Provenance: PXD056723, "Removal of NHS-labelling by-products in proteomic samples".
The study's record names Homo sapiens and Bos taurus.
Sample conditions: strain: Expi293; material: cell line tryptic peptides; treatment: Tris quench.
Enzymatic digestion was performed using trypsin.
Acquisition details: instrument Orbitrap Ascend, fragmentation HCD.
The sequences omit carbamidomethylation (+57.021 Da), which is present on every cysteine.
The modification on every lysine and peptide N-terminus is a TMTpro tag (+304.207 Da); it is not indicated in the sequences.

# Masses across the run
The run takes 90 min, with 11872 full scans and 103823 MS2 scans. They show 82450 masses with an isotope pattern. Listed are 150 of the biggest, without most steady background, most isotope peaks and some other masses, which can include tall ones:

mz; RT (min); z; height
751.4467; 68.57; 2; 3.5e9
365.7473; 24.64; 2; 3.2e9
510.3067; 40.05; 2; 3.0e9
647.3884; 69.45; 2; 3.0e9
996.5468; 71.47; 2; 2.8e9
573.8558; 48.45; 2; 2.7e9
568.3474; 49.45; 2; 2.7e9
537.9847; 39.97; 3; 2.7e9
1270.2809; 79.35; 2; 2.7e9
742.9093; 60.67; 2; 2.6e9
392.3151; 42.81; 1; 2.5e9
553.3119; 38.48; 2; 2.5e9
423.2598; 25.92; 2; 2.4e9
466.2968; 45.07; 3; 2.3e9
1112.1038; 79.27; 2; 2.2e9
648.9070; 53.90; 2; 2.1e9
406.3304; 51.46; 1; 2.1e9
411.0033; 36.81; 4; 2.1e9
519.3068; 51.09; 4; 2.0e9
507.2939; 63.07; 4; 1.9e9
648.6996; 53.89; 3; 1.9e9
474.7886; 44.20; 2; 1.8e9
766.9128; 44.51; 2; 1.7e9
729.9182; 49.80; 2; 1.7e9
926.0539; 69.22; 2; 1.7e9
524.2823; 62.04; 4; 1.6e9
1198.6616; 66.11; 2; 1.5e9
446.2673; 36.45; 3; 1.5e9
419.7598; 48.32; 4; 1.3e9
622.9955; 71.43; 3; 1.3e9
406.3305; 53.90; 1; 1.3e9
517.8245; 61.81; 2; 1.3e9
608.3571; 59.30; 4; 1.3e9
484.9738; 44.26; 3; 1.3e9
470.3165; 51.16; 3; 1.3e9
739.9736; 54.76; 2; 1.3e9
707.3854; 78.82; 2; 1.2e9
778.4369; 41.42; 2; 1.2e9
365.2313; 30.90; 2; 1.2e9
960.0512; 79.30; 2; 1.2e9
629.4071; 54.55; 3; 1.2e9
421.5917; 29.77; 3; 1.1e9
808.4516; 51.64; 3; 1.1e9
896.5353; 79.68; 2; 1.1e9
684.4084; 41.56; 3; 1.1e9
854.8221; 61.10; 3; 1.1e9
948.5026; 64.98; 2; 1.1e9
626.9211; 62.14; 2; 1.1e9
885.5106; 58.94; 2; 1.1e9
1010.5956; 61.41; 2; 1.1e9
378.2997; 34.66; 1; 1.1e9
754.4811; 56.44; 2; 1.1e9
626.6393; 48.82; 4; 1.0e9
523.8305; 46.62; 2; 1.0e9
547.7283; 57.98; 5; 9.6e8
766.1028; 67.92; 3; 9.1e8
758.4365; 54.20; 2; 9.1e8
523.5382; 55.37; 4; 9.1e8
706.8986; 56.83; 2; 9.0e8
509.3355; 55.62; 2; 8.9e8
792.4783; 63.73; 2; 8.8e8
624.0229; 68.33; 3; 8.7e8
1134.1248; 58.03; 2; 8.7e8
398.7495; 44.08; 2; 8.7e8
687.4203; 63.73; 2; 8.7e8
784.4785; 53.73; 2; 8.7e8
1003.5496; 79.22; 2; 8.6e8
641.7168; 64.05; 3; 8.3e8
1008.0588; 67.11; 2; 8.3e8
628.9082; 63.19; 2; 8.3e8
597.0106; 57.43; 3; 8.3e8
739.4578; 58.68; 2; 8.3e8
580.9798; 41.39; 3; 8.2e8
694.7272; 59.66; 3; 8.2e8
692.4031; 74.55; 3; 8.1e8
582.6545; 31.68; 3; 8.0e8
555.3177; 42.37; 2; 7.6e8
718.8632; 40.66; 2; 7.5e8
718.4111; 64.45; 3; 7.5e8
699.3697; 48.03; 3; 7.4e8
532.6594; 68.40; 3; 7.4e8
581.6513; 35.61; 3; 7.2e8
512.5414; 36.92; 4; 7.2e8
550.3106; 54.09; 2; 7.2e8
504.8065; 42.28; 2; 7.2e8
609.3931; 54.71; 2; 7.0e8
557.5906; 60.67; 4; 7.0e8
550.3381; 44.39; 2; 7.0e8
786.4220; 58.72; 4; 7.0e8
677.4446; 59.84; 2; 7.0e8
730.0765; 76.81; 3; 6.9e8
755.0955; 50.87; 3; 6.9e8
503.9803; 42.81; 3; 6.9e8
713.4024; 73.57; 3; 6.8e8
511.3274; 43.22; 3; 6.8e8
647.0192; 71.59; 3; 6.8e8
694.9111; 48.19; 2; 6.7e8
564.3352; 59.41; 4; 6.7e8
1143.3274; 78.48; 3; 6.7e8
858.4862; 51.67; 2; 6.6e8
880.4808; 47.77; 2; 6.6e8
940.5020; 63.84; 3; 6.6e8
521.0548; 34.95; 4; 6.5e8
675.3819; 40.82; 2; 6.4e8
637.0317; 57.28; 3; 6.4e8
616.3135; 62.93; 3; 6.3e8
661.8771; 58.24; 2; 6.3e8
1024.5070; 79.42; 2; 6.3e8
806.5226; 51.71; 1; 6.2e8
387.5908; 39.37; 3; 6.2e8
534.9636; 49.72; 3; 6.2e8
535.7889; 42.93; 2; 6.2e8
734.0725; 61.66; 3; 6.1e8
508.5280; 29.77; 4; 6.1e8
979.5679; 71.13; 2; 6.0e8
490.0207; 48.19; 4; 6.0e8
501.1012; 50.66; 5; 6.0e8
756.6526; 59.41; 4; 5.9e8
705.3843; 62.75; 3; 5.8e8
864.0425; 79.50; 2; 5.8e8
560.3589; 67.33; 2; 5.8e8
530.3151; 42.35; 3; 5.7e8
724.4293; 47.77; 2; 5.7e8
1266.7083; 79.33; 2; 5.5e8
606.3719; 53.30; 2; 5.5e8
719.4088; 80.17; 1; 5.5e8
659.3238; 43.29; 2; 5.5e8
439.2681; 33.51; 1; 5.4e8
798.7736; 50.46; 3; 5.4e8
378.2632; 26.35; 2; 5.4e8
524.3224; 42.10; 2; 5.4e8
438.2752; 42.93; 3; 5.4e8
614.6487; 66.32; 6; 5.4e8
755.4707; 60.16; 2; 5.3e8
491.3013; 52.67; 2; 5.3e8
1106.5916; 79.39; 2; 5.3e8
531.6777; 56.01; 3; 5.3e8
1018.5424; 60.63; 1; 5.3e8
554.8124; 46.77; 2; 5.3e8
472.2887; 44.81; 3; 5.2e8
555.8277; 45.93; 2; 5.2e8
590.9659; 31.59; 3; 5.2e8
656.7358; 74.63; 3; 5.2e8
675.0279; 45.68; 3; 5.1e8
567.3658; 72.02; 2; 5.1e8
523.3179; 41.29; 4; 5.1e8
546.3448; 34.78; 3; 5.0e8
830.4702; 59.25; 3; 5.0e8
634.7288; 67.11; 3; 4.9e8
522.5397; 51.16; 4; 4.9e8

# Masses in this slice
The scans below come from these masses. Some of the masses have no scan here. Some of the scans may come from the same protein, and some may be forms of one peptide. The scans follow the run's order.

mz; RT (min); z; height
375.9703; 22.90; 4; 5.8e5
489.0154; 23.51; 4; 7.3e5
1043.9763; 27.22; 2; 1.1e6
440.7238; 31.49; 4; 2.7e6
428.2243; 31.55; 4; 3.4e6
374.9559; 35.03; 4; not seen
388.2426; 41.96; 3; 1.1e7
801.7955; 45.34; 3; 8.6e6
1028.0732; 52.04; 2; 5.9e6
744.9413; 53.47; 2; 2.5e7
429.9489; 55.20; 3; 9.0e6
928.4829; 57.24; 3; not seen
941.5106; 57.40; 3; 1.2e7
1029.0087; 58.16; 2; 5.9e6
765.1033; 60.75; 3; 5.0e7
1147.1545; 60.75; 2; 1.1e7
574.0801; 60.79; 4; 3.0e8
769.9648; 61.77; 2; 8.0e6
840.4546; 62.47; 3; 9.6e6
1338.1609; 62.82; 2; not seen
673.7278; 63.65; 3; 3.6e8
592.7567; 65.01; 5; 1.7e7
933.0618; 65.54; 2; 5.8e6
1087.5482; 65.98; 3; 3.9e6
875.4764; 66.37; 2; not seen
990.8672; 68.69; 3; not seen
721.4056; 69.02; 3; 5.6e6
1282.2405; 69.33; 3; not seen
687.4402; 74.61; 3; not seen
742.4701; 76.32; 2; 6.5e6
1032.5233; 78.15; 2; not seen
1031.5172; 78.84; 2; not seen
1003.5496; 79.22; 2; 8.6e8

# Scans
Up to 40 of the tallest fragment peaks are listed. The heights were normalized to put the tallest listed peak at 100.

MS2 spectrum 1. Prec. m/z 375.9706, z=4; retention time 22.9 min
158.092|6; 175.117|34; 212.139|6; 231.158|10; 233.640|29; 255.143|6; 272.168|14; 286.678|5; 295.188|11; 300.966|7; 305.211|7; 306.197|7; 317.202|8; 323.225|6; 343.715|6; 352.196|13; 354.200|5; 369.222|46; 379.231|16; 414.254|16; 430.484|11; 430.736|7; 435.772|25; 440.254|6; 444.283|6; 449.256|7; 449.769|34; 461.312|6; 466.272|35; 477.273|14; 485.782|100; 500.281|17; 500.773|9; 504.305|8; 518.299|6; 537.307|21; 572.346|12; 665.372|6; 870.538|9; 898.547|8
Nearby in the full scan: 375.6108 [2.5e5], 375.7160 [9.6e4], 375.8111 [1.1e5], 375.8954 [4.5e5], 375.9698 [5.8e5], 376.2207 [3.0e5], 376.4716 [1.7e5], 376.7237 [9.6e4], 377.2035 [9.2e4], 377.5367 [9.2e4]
Peptide call: RATPPAHPPPR
Probability: 99%
Fragment assignments: 175.12 (y1), 272.17 (y2), 369.22 (y3), 466.27 (y4), 233.64 (y4++), 461.31 (b1), 231.16 (b1++), 317.20 (b3++), 414.25 (b5++), 449.77 (b6++), 518.30 (b7++), 158.09 (y1-NH3), 255.14 (y2-NH3), 352.20 (y3-NH3), 305.21 (tag ion)

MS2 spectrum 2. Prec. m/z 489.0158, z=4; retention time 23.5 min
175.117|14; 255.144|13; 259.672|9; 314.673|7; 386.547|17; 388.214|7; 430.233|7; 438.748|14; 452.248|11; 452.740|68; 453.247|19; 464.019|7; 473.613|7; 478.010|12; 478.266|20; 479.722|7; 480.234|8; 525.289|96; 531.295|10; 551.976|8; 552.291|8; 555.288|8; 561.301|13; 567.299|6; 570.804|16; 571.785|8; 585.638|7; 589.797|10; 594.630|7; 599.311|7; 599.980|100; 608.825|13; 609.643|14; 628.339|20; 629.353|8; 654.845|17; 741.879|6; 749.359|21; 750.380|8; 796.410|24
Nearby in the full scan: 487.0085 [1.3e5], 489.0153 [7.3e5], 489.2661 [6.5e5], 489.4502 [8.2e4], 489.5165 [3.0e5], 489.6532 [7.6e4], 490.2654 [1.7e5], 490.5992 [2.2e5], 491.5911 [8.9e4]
Peptide call: GRQEEPRPAPTGTPR
Probability: 99%
Fragment assignments: 175.12 (y1), 430.23 (y4), 531.30 (y5), 628.34 (y6), 314.67 (y6++), 525.29 (y10++), 796.41 (y14++), 259.67 (b2++), 388.21 (b4++), 452.74 (b5++), 386.55 (b7+++), 561.30 (b13+++), 255.14 (y2-NH3), 629.35 (b3-NH3), 570.80 (b7-NH3++), 654.85 (b9-NH3++)

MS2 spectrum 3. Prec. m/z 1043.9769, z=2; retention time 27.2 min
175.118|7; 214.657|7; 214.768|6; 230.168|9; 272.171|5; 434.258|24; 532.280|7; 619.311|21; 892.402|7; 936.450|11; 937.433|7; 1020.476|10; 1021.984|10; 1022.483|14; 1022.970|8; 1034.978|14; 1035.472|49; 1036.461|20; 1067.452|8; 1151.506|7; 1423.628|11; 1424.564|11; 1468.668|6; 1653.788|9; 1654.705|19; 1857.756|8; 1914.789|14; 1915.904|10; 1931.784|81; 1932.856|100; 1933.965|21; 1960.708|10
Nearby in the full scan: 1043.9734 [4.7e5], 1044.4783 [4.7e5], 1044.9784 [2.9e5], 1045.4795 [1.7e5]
Peptide call: ETENNQMTSESGATAGR
Probability: 90%
Fragment assignments: 175.12 (y1), 532.28 (y6), 619.31 (y7), 936.45 (y10), 1423.63 (y14), 434.26 (b1), 1020.48 (b6), 1468.67 (b10), 1034.98 (prec-H2O++), 1035.47 (prec-NH3++)

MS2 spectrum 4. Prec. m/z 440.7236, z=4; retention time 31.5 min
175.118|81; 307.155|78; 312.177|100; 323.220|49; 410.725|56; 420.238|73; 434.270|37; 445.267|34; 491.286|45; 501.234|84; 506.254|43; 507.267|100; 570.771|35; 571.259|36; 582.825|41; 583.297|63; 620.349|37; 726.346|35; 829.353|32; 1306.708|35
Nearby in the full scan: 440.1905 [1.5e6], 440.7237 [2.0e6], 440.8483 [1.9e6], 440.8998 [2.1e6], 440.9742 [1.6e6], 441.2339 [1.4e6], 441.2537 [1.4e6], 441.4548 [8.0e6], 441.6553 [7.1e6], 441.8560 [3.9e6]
Peptide call: DSLEEGELRDHR
Probability: 99%
Fragment assignments: 175.12 (y1), 312.18 (y2), 583.30 (y4), 506.25 (y8++), 570.77 (y9++), 420.24 (b1), 507.27 (b2), 620.35 (b3)

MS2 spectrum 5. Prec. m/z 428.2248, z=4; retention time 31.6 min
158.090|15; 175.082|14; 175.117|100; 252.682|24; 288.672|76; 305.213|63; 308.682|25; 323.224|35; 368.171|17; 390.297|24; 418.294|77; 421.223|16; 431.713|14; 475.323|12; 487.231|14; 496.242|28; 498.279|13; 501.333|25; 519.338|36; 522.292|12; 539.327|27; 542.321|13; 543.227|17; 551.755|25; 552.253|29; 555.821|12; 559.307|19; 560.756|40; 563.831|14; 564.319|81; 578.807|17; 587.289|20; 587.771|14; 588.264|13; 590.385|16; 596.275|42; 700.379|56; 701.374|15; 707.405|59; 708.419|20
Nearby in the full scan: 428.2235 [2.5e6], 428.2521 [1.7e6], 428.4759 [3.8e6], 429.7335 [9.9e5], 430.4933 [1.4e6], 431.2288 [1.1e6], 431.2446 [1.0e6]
Peptide call: LTAEEMDERRR
Probability: 99%
Fragment assignments: 175.12 (y1), 308.68 (y4++), 431.71 (y6++), 560.76 (y8++), 596.28 (y9++), 418.29 (b1), 519.34 (b2), 158.09 (y1-NH3), 487.23 (y7-H2O++), 551.76 (y8-H2O++), 501.33 (b2-H2O), 390.30 (a1), 305.21 (tag ion), 552.25 (y8-H2O++ iso1)

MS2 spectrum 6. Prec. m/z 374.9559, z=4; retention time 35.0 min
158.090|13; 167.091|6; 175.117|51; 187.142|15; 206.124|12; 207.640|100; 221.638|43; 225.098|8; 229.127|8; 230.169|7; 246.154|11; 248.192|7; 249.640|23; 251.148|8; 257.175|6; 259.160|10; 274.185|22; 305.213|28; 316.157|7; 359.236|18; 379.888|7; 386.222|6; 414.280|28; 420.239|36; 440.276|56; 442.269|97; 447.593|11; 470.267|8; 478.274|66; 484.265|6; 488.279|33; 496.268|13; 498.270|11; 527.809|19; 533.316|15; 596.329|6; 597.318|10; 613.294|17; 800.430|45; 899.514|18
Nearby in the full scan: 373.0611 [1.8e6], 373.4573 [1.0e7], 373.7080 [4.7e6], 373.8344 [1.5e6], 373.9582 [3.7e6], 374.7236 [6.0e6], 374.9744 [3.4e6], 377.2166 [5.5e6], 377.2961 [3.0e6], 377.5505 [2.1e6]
Peptide call: DLHTLDSHVR
Probability: 99%
Fragment assignments: 175.12 (y1), 274.19 (y2), 206.12 (y3++), 498.27 (y4), 249.64 (y4++), 613.29 (y5), 420.24 (b1), 533.32 (b2), 386.22 (b4++), 158.09 (y1-NH3), 305.21 (tag ion)

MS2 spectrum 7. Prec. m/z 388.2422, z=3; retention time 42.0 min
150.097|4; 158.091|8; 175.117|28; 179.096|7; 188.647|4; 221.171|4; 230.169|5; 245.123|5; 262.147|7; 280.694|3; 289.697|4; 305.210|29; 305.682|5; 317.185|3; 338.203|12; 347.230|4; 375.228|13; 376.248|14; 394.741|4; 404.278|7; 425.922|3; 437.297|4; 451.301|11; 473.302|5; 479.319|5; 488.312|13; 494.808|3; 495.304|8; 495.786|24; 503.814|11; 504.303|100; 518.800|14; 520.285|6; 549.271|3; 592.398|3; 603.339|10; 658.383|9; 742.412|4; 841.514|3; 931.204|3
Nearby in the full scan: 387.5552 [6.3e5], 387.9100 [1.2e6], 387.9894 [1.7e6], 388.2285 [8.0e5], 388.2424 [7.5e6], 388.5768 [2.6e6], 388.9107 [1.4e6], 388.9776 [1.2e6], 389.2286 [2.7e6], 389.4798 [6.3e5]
Peptide call: VRDILSR
Probability: 95%
Fragment assignments: 175.12 (y1), 262.15 (y2), 375.23 (y3), 488.31 (y4), 603.34 (y5), 404.28 (b1), 280.69 (b2++), 338.20 (b3++), 394.74 (b4++), 451.30 (b5++), 494.81 (b6++), 158.09 (y1-NH3), 245.12 (y2-NH3), 742.41 (y6-NH3), 658.38 (b3-NH3), 305.21 (tag ion)

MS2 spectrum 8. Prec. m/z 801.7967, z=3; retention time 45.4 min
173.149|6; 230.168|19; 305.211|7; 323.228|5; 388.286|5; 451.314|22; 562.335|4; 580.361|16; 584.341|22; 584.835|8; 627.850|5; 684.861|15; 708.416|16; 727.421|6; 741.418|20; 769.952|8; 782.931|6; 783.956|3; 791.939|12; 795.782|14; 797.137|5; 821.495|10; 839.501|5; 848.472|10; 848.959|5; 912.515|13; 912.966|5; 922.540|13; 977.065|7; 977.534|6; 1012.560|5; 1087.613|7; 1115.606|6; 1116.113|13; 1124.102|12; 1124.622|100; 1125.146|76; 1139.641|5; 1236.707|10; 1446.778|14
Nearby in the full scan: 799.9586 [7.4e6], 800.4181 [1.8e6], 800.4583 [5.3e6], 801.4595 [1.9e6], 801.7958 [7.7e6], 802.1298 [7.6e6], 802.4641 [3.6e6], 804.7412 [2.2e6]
Peptide call: SVKEDSNLTLQEK
Probability: 99%
Fragment assignments: 451.31 (y1), 580.36 (y2), 708.42 (y3), 821.50 (y4), 922.54 (y5), 1236.71 (y8), 584.34 (b5++), 627.85 (b6++), 741.42 (b8++), 791.94 (b9++), 848.47 (b10++), 912.52 (b11++), 562.34 (y2-H2O), 782.93 (b9-H2O++), 795.78 (prec-H2O+++), 305.21 (tag ion)

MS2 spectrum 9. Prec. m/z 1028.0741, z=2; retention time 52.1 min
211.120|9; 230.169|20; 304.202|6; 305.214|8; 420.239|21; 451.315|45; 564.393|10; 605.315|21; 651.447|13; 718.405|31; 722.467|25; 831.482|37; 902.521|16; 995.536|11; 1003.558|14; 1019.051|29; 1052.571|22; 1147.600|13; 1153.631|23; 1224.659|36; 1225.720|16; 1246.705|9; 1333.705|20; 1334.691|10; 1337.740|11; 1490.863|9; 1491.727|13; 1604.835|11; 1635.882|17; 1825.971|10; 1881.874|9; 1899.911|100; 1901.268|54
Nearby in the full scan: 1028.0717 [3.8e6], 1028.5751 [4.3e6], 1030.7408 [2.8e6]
Peptide call: DGQLIATGSADASIK
Probability: 99%
Fragment assignments: 451.32 (y1), 564.39 (y2), 722.47 (y4), 1052.57 (y8), 1153.63 (y9), 1224.66 (y10), 1337.74 (y11), 420.24 (b1), 605.32 (b3), 718.41 (b4), 831.48 (b5), 902.52 (b6), 1003.56 (b7), 1147.60 (b9), 1491.73 (b13), 1604.84 (b14), 305.21 (tag ion)

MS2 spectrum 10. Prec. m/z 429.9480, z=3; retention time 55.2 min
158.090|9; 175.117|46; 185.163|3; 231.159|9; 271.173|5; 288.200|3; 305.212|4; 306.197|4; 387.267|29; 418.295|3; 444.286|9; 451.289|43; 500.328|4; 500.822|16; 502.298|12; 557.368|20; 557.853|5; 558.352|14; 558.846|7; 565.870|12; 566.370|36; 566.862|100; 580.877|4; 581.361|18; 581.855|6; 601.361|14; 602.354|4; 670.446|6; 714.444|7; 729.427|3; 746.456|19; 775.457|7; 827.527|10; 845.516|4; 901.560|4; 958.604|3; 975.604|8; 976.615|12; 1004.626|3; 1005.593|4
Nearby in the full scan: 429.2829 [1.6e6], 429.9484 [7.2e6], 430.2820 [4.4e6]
Peptide call: RLIVDVIR
Probability: 99%
Fragment assignments: 175.12 (y1), 288.20 (y2), 387.27 (y3), 502.30 (y4), 601.36 (y5), 714.44 (y6), 827.53 (y7), 231.16 (b1++), 451.29 (b5++), 500.82 (b6++), 557.37 (b7++), 158.09 (y1-NH3), 271.17 (y2-NH3), 670.45 (b3-NH3), 305.21 (tag ion)

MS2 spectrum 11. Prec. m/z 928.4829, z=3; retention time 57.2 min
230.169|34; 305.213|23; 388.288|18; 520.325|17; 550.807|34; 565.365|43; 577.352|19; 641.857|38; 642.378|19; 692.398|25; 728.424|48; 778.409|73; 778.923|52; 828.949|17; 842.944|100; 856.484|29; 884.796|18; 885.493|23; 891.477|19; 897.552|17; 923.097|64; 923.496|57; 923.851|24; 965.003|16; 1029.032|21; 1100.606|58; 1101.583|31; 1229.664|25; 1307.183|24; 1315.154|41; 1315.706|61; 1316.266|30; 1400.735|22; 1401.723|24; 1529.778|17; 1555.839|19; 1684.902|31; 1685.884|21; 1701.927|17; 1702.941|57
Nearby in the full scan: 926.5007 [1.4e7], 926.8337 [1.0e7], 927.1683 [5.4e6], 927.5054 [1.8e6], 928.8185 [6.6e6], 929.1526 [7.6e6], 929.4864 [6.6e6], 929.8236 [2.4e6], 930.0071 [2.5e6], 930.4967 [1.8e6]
Peptide call: unidentified

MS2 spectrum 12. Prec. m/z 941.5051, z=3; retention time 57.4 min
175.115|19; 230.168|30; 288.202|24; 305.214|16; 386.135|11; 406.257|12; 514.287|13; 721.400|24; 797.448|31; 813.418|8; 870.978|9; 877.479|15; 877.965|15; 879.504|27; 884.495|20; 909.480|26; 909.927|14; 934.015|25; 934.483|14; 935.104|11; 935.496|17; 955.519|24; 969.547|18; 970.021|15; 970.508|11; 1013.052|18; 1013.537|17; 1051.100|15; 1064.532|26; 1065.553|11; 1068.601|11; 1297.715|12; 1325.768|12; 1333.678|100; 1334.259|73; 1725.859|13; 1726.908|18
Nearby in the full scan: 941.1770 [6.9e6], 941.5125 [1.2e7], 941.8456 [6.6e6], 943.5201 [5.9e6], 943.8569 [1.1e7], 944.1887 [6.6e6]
Peptide call: TLSDVEDQKELASPVSPELR with an M+1 precursor
Probability: 80%
Competing matches: TLSDVEDQ(+0.98)KELASPVSPELR (5%)
The 1 Da shift has two readings: isotope or deamidation.
Fragment assignments (top candidate): 288.20 (y2), 797.45 (y7), 955.52 (y9), 1068.60 (y10), 879.50 (y13++), 406.26 (b1), 721.40 (b4), 1064.53 (b7), 877.48 (b10++), 934.02 (b11++), 1013.05 (b13++), 305.21 (tag ion)

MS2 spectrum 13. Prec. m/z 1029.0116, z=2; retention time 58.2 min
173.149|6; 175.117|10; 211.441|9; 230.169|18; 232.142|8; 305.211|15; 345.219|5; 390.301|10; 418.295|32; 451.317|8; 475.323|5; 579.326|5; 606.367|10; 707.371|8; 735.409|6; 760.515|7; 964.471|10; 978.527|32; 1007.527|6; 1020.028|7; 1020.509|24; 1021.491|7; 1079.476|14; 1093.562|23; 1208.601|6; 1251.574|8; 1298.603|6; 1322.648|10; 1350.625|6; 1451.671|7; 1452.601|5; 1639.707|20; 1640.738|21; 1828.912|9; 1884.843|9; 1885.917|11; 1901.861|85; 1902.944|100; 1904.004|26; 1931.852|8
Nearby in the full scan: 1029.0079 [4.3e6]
Peptide call: LGMENDDTAVQYAIGR
Probability: 99%
Fragment assignments: 175.12 (y1), 232.14 (y2), 345.22 (y3), 579.33 (y5), 707.37 (y6), 978.53 (y9), 1093.56 (y10), 1208.60 (y11), 1322.65 (y12), 1451.67 (y13), 1639.71 (y15), 418.30 (b1), 475.32 (b2), 606.37 (b3), 735.41 (b4), 964.47 (b6), 1251.57 (b9), 390.30 (a1), 1020.03 (prec-H2O++), 1020.51 (prec-NH3++), 305.21 (tag ion)

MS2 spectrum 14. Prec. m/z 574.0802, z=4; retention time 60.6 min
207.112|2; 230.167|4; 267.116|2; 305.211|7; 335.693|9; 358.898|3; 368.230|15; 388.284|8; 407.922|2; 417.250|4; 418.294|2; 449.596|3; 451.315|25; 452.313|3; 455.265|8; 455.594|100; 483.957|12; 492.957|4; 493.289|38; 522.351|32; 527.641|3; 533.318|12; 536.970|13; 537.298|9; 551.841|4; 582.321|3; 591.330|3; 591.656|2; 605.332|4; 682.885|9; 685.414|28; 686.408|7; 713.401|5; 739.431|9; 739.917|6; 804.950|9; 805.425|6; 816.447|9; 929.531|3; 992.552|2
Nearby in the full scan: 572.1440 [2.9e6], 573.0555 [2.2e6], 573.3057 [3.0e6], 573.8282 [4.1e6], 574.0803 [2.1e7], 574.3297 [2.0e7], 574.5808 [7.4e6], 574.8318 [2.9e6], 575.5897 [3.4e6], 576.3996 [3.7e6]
Peptide call: LDHKFDLMYAK
Probability: 99%
Fragment assignments: 451.32 (y1), 522.35 (y2), 685.41 (y3), 816.45 (y4), 929.53 (y5), 418.29 (b1), 533.32 (b2), 335.69 (b3++), 551.84 (b4++), 368.23 (b4+++), 417.25 (b5+++), 682.89 (b6++), 455.59 (b6+++), 739.43 (b7++), 493.29 (b7+++), 804.95 (b8++), 536.97 (b8+++), 591.33 (b9+++), 305.21 (tag ion)

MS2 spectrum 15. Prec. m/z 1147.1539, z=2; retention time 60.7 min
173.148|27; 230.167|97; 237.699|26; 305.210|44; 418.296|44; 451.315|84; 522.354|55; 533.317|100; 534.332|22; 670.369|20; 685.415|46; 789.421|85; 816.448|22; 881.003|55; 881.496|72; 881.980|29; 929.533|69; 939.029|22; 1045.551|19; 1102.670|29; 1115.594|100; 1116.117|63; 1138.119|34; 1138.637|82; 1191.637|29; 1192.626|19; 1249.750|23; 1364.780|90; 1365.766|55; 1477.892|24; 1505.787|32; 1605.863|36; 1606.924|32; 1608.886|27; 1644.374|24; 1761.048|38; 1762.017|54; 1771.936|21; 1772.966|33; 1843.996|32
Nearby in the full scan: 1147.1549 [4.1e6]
The same neutral mass as scan 14, in a different charge state and at about the same time. Shared peaks include that scan's b1, b2, y1, y2, y3, y4 and y5.
Peptide call: LDHKFDLMYAK
Probability: 99%
Fragment assignments: 451.32 (y1), 522.35 (y2), 685.42 (y3), 816.45 (y4), 929.53 (y5), 1191.64 (y7), 881.00 (y9++), 418.30 (b1), 533.32 (b2), 670.37 (b3), 1102.67 (b4), 1249.75 (b5), 1364.78 (b6), 1477.89 (b7), 1608.89 (b8), 1771.94 (b9), 1606.92 (y8-NH3), 1138.64 (prec-NH3++), 305.21 (tag ion)

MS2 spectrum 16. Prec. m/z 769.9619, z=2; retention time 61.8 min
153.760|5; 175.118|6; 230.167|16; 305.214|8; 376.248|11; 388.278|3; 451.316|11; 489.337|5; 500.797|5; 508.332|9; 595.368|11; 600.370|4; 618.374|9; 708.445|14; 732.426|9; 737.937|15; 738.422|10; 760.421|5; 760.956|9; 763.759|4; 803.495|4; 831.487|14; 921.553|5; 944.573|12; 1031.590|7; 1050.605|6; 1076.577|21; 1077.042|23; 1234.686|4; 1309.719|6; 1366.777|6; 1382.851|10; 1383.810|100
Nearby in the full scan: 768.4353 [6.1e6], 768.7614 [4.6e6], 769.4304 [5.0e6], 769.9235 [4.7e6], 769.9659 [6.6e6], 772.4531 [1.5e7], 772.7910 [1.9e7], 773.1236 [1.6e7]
Peptide call: ALENVLSGK
Probability: 99%
Fragment assignments: 451.32 (y1), 508.33 (y2), 595.37 (y3), 708.45 (y4), 921.55 (y6), 1050.61 (y7), 376.25 (b1), 489.34 (b2), 618.37 (b3), 732.43 (b4), 831.49 (b5), 944.57 (b6), 1031.59 (b7), 600.37 (b3-H2O), 760.96 (prec-H2O++), 305.21 (tag ion)

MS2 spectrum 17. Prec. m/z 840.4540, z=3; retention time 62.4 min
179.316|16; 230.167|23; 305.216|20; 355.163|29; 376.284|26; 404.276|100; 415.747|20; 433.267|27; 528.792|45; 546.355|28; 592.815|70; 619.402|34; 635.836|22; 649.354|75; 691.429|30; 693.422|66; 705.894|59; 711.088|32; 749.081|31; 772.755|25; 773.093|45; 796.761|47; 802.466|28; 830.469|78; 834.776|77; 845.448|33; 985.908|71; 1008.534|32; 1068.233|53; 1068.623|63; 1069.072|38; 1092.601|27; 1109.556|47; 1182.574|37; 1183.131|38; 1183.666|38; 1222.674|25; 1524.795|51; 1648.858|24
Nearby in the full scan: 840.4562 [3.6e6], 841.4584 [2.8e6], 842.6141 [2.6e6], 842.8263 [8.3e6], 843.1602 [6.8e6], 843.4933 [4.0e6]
Peptide call: QLFHPEQLITGKEDAAN
Probability: 80%
Competing matches: QIFHPEQLITGKEDAAN (20%)
The I/L forms fit the peaks equally well.
Fragment assignments (top candidate): 1008.53 (y7), 1109.56 (y8), 1222.67 (y9), 845.45 (y13++), 433.27 (b1), 546.36 (b2), 693.42 (b3), 830.47 (b4), 415.75 (b4++), 528.79 (b6++), 592.82 (b7++), 649.35 (b8++), 705.89 (b9++), 834.78 (prec-NH3+++)

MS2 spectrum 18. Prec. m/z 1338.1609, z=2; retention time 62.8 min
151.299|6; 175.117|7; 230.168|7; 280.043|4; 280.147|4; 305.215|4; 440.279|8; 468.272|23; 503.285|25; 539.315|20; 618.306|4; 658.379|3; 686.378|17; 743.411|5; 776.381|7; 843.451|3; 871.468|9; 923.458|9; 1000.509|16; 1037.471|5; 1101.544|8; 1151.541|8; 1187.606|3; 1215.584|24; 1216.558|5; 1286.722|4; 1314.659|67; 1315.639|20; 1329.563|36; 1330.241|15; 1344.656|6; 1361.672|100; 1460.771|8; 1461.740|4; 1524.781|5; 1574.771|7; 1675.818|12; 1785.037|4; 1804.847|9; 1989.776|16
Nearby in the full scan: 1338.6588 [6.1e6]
Peptide call: YAFGQETNVPLNNFSADQVTR
Probability: 99%
Fragment assignments: 175.12 (y1), 503.29 (y4), 618.31 (y5), 776.38 (y7), 923.46 (y8), 1151.54 (y10), 1361.67 (y12), 1460.77 (y13), 1574.77 (y14), 1675.82 (y15), 1804.85 (y16), 468.27 (b1), 539.32 (b2), 686.38 (b3), 743.41 (b4), 871.47 (b5), 1000.51 (b6), 1101.54 (b7), 1215.58 (b8), 1314.66 (b9), 1524.78 (b11), 1344.66 (y12-NH3), 440.28 (a1), 658.38 (a3)

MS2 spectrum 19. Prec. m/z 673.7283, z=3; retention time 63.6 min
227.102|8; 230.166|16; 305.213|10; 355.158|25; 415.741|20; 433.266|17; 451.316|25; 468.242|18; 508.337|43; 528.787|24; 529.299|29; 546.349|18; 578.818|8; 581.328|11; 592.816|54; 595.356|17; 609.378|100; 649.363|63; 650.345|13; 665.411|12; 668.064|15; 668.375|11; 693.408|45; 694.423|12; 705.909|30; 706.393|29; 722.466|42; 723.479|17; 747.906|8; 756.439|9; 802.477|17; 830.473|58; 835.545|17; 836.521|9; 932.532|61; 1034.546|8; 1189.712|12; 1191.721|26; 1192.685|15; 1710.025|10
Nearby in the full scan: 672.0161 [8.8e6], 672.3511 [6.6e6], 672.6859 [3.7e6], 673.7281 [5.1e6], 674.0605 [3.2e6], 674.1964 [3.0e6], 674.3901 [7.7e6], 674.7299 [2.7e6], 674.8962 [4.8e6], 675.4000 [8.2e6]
Peptide call: QLFHPEQLITGK
Probability: 80%
Competing matches: QIFHPEQLITGK (15%)
The I/L forms fit the peaks equally well.
Fragment assignments (top candidate): 451.32 (y1), 508.34 (y2), 609.38 (y3), 722.47 (y4), 835.55 (y5), 1189.71 (y8), 595.36 (y8++), 433.27 (b1), 546.35 (b2), 693.41 (b3), 830.47 (b4), 415.74 (b4++), 528.79 (b6++), 592.82 (b7++), 649.36 (b8++), 705.91 (b9++), 756.44 (b10++), 747.91 (b10-NH3++), 665.41 (a3), 802.48 (a4), 668.06 (prec-NH3+++), 227.10 (internal-PE), 355.16 (internal-PEQ), 468.24 (internal-PEQL), 581.33 (internal-PEQLI), 305.21 (tag ion)

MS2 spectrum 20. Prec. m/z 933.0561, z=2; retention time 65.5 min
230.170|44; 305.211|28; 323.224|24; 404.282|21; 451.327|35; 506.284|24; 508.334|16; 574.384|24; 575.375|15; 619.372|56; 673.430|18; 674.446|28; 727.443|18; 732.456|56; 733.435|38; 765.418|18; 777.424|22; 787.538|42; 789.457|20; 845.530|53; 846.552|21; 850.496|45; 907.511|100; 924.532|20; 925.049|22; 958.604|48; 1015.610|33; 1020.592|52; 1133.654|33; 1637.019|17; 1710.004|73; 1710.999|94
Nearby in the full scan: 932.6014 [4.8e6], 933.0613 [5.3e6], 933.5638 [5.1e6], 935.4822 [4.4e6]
Peptide call: SNILLLGPTGSGK
Probability: 90%
Fragment assignments: 451.33 (y1), 508.33 (y2), 850.50 (y6), 907.51 (y7), 1020.59 (y8), 506.28 (b2), 619.37 (b3), 732.46 (b4), 845.53 (b5), 958.60 (b6), 305.21 (tag ion)

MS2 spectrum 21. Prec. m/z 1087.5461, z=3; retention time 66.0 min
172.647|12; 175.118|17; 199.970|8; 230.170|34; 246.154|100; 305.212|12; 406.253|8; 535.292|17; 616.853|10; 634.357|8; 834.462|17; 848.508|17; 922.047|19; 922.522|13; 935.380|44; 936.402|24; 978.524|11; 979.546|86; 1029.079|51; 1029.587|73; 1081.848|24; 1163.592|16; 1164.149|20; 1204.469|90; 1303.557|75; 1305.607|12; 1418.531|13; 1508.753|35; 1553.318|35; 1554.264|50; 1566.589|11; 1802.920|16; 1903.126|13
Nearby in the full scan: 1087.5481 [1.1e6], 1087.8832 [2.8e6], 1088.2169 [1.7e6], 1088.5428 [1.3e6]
Peptide call: TEVSLTLTNKFDVPGDENAEMDAR
Probability: 90%
Fragment assignments: 175.12 (y1), 246.15 (y2), 935.38 (y8), 1204.47 (y11), 1303.56 (y12), 406.25 (b1), 535.29 (b2), 634.36 (b3), 848.51 (b10++), 922.05 (b11++), 979.55 (b12++), 1029.08 (b13++), 1305.61 (y21-NH3++), 305.21 (tag ion), 1029.59 (b13++ iso1)

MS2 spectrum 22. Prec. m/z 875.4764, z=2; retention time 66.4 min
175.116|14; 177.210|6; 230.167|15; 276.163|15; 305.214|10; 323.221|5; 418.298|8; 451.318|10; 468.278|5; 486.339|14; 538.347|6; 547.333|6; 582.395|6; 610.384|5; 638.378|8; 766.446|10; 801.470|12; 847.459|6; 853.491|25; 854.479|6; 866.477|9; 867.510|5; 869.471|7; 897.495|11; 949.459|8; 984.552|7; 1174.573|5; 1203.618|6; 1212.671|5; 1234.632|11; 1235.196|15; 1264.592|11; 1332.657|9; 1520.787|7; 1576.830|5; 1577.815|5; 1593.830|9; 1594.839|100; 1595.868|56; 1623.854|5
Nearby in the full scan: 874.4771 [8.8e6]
Peptide call: LEGTEDLSDVLVR
Probability: 80%
Fragment assignments: 175.12 (y1), 486.34 (y4), 801.47 (y7), 1203.62 (y11), 1332.66 (y12), 418.30 (b1), 547.33 (b2), 949.46 (b6), 1264.59 (b9), 866.48 (prec-H2O++), 305.21 (tag ion)

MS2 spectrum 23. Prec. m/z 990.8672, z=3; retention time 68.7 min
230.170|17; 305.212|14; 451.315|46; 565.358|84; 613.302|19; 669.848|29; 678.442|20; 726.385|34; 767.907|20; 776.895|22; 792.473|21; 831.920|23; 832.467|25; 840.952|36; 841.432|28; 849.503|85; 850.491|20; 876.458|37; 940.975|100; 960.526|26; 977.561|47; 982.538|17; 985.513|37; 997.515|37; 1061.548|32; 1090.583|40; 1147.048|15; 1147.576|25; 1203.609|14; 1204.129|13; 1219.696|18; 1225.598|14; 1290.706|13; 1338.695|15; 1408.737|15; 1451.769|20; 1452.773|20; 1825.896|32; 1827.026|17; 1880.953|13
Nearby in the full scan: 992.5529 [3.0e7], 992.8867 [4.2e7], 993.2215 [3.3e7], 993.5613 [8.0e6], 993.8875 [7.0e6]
Peptide call: ERDVYEELLTQAEIQGNINK
Probability: 99%
Fragment assignments: 451.32 (y1), 565.36 (y2), 678.44 (y3), 792.47 (y4), 849.50 (y5), 977.56 (y6), 1219.70 (y8), 1290.71 (y9), 1225.60 (b7), 613.30 (b7++), 1338.70 (b8), 669.85 (b8++), 1451.77 (b9), 726.39 (b9++), 776.90 (b10++), 840.95 (b11++), 876.46 (b12++), 1880.95 (b13), 940.98 (b13++), 997.52 (b14++), 1061.55 (b15++), 1203.61 (b18++), 832.47 (y5-NH3), 960.53 (y6-NH3), 767.91 (b10-H2O++), 831.92 (b11-H2O++), 305.21 (tag ion), 1452.77 (b9 iso1)

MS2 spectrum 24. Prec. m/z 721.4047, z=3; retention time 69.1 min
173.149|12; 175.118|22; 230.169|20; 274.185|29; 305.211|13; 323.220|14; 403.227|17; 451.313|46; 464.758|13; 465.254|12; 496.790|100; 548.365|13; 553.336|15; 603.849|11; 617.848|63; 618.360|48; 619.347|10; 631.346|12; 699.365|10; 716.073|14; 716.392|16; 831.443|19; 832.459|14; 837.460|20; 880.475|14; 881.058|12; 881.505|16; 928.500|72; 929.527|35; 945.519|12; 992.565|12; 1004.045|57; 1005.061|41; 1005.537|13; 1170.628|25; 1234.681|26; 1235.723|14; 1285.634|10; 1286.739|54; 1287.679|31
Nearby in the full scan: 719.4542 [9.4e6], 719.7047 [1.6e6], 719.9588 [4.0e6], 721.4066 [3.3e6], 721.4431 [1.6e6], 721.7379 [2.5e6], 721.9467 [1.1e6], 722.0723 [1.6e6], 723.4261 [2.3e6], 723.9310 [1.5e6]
Peptide call: RAVFVDLEPTVIDEVR
Probability: 99%
Fragment assignments: 175.12 (y1), 274.19 (y2), 403.23 (y3), 631.35 (y5), 831.44 (y7), 928.50 (y8), 464.76 (y8++), 1170.63 (y10), 1285.63 (y11), 992.57 (b6), 496.79 (b6++), 553.34 (b7++), 1234.68 (b8), 617.85 (b8++), 880.48 (b13++), 305.21 (tag ion)

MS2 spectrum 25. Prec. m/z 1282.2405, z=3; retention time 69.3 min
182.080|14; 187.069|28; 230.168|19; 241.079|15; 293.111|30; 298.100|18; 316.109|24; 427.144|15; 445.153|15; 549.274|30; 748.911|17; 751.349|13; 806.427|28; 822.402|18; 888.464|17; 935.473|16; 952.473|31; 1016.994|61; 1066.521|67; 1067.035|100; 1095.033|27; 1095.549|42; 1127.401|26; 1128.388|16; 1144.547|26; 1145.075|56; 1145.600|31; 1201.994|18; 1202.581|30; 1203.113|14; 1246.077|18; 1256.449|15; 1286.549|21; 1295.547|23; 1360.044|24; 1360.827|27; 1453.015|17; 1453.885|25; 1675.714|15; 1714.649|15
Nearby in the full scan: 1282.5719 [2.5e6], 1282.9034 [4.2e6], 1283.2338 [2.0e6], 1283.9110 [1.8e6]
Peptide call: EDMAALEKDYEEVGVDSVEGEGEEEGEEY
Probability: 90%
Fragment assignments: 182.08 (y1), 1127.40 (y10), 1256.45 (y11), 549.27 (b2), 751.35 (b4), 822.40 (b5), 935.47 (b6), 748.91 (b8++), 806.43 (b9++), 952.47 (b11++), 1016.99 (b12++), 1066.52 (b13++), 1095.03 (b14++), 293.11 (y2-H2O), 298.10 (internal-EGE-H2O), 316.11 (internal-EGE), 445.15 (internal-EGEE)

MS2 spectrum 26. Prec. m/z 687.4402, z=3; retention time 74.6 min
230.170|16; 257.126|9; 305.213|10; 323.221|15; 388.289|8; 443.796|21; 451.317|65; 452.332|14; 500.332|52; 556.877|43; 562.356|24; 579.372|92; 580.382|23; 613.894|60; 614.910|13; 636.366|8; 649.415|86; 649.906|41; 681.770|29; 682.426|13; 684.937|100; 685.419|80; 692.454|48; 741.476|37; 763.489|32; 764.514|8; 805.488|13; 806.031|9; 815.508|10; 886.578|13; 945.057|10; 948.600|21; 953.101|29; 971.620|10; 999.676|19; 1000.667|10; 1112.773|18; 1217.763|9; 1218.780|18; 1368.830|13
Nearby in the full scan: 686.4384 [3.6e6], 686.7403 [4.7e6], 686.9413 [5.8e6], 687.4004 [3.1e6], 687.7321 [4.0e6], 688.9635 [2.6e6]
Peptide call: RLAAVALINAAIQK
Probability: 99%
Fragment assignments: 451.32 (y1), 579.37 (y2), 692.45 (y3), 763.49 (y4), 323.22 (b3++), 886.58 (b6), 443.80 (b6++), 999.68 (b7), 500.33 (b7++), 556.88 (b8++), 613.89 (b9++), 649.42 (b10++), 684.94 (b11++), 741.48 (b12++), 562.36 (y2-NH3), 681.77 (prec-NH3+++), 305.21 (tag ion)

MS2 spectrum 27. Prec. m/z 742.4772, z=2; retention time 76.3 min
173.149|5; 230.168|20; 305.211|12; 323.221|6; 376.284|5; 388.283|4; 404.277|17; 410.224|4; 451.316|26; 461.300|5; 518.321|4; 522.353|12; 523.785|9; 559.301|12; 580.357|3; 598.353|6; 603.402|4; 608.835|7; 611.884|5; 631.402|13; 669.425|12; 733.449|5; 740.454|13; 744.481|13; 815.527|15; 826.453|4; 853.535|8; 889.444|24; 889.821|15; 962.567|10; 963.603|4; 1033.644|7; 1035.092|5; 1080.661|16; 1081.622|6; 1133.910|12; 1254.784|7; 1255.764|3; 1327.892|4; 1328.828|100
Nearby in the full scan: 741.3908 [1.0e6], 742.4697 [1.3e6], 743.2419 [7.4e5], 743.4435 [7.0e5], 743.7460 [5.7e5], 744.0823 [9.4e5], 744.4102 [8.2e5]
Peptide call: VGGLLAFAK
Probability: 90%
Fragment assignments: 451.32 (y1), 522.35 (y2), 669.43 (y3), 740.45 (y4), 853.54 (y5), 1080.66 (y8), 404.28 (b1), 461.30 (b2), 518.32 (b3), 631.40 (b4), 744.48 (b5), 815.53 (b6), 376.28 (a1), 305.21 (tag ion)

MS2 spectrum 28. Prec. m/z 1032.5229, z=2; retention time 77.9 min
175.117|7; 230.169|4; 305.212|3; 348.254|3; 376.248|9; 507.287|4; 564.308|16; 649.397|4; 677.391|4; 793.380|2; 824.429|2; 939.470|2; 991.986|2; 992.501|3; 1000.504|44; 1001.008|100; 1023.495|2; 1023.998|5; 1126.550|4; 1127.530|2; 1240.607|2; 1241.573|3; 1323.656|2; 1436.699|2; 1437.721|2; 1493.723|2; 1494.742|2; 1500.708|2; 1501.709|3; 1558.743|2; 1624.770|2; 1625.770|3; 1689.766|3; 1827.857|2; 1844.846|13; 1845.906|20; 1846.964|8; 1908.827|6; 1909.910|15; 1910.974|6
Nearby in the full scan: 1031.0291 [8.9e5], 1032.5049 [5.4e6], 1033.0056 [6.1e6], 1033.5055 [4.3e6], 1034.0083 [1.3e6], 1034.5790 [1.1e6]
Peptide call: AMGIMNSFLNDIFER with an M+2 precursor
Probability: 80%
Fragment assignments: 175.12 (y1), 793.38 (y6), 376.25 (b1), 507.29 (b2), 564.31 (b3), 677.39 (b4), 348.25 (a1), 649.40 (a4), 305.21 (tag ion)

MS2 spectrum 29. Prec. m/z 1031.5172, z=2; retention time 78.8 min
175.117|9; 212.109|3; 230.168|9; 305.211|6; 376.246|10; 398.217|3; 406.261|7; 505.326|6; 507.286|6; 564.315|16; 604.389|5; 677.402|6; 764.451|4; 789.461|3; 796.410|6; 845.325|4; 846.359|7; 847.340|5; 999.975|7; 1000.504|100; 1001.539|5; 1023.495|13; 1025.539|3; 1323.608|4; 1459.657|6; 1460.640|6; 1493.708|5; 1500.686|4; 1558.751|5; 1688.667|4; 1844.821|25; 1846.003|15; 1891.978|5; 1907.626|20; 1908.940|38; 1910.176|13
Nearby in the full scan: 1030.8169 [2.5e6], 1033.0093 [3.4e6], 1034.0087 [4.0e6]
Peptide call: AMGIMNSFLNDIFER
Probability: 85%
Fragment assignments: 175.12 (y1), 376.25 (b1), 507.29 (b2), 564.32 (b3), 677.40 (b4), 305.21 (tag ion)

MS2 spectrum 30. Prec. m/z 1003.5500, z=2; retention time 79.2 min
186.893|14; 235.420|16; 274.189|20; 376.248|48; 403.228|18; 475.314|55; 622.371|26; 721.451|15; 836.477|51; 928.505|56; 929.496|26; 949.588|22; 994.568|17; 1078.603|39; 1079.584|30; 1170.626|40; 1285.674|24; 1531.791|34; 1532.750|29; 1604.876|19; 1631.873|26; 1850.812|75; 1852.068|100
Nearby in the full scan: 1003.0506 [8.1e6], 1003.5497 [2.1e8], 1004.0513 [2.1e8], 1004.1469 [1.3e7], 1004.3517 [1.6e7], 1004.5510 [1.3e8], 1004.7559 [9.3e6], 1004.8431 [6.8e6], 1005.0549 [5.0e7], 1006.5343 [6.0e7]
Relative to scan 24, this peptide measures about 156.11 Da lighter. Shared peaks include that scan's y2, y3, y8 and y10. Shifted by that mass: that scan's b6 to 836.48 (b5 here).
Peptide call: AVFVDLEPTVIDEVR
Probability: 99%
Fragment assignments: 274.19 (y2), 403.23 (y3), 928.51 (y8), 1170.63 (y10), 1531.79 (y13), 376.25 (b1), 475.31 (b2), 721.45 (b4), 836.48 (b5), 1078.60 (b7)

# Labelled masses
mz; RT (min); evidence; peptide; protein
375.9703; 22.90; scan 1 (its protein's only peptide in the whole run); RATPPAHPPPR; ATAT1 (rests on one peptide)
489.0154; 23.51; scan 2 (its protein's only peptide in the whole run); GRQEEPRPAPTGTPR; ARMC9 (rests on one peptide)
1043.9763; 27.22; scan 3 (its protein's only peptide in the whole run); ETENNQMTSESGATAGR; PJA2 (rests on one peptide)
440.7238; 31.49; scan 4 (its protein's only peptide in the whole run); DSLEEGELRDHR; CDK11B (rests on one peptide)
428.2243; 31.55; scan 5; LTAEEMDERRR; IQGAP1
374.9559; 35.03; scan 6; DLHTLDSHVR; UBR4
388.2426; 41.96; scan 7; VRDILSR; UBR4 (or a close relative)
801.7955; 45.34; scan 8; SVKEDSNLTLQEK; IQGAP1
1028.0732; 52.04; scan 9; DGQLIATGSADASIK; CSTF1
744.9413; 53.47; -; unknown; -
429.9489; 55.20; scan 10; RLIVDVIR; IQGAP1
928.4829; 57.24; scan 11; unknown; -
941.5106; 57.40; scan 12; TLSDVEDQKELASPVSPELR with an M+1 precursor (uncertain); UBR4
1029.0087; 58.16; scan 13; LGMENDDTAVQYAIGR; CSTF1
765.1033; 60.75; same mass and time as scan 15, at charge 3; LDHKFDLMYAK; TUBA1B (or a close relative)
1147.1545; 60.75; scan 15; LDHKFDLMYAK; TUBA1B (or a close relative)
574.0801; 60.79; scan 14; LDHKFDLMYAK; TUBA1B (or a close relative)
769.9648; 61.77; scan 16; ALENVLSGK; NDUFA2
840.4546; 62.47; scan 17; QLFHPEQLITGKEDAAN (I or L uncertain); TUBA1B (or a close relative)
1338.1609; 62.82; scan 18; YAFGQETNVPLNNFSADQVTR; NDUFA2
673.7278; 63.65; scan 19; QLFHPEQLITGK (I or L uncertain); TUBA1B (or a close relative)
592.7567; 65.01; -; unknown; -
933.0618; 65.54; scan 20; SNILLLGPTGSGK; CLPX
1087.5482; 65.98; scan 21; TEVSLTLTNKFDVPGDENAEMDAR; IQGAP1
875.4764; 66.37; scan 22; LEGTEDLSDVLVR (uncertain); -
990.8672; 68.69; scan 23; ERDVYEELLTQAEIQGNINK; IQGAP1
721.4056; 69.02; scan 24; RAVFVDLEPTVIDEVR; TUBA1B (or a close relative)
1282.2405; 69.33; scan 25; EDMAALEKDYEEVGVDSVEGEGEEEGEEY; TUBA1B (or a close relative)
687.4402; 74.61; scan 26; RLAAVALINAAIQK; IQGAP1
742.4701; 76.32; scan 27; VGGLLAFAK; POLD1
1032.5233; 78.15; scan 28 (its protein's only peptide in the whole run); AMGIMNSFLNDIFER with an M+2 precursor (uncertain); H2BC20P (or a close relative), if the peptide is right (rests on one peptide)
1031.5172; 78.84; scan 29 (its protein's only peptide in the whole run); AMGIMNSFLNDIFER; H2BC20P (or a close relative) (rests on one peptide)
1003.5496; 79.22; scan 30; AVFVDLEPTVIDEVR; TUBA1B (or a close relative)

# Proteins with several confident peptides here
- Scans 5, 8, 10, 21, 23 and 26: 6 peptides of Ras GTPase-activating-like protein IQGAP1 (IQGAP1, P46940). These scans cover residues 26-36, 283-302, 388-401, 1359-1382, 1390-1397 and 1443-1455 of its 1657 residues.
- Scans 6, 7 and 12: 3 peptides of E3 ubiquitin-protein ligase UBR4 (UBR4, Q5T4S7). These scans cover residues 166-185, 444-450 and 3229-3238 of its 5183 residues. 1 of the peptides could also come from a close relative.
- Scans 9 and 13: 2 peptides of Cleavage stimulation factor subunit 1 (CSTF1, Q05048). These scans cover residues 56-71 and 119-133 of its 431 residues.
- Scans 14, 15, 17, 19, 24, 25 and 30: 6 peptides of Tubulin alpha-1B chain (TUBA1B, P68363). These scans cover residues 64-79, 85-101, 391-401 and 423-451 of its 451 residues. Each could also come from a close relative.
- Scans 16 and 18: 2 peptides of NADH dehydrogenase [ubiquinone] 1 alpha subcomplex subunit 2 (NDUFA2, O43678). These scans cover residues 69-98 of its 99 residues.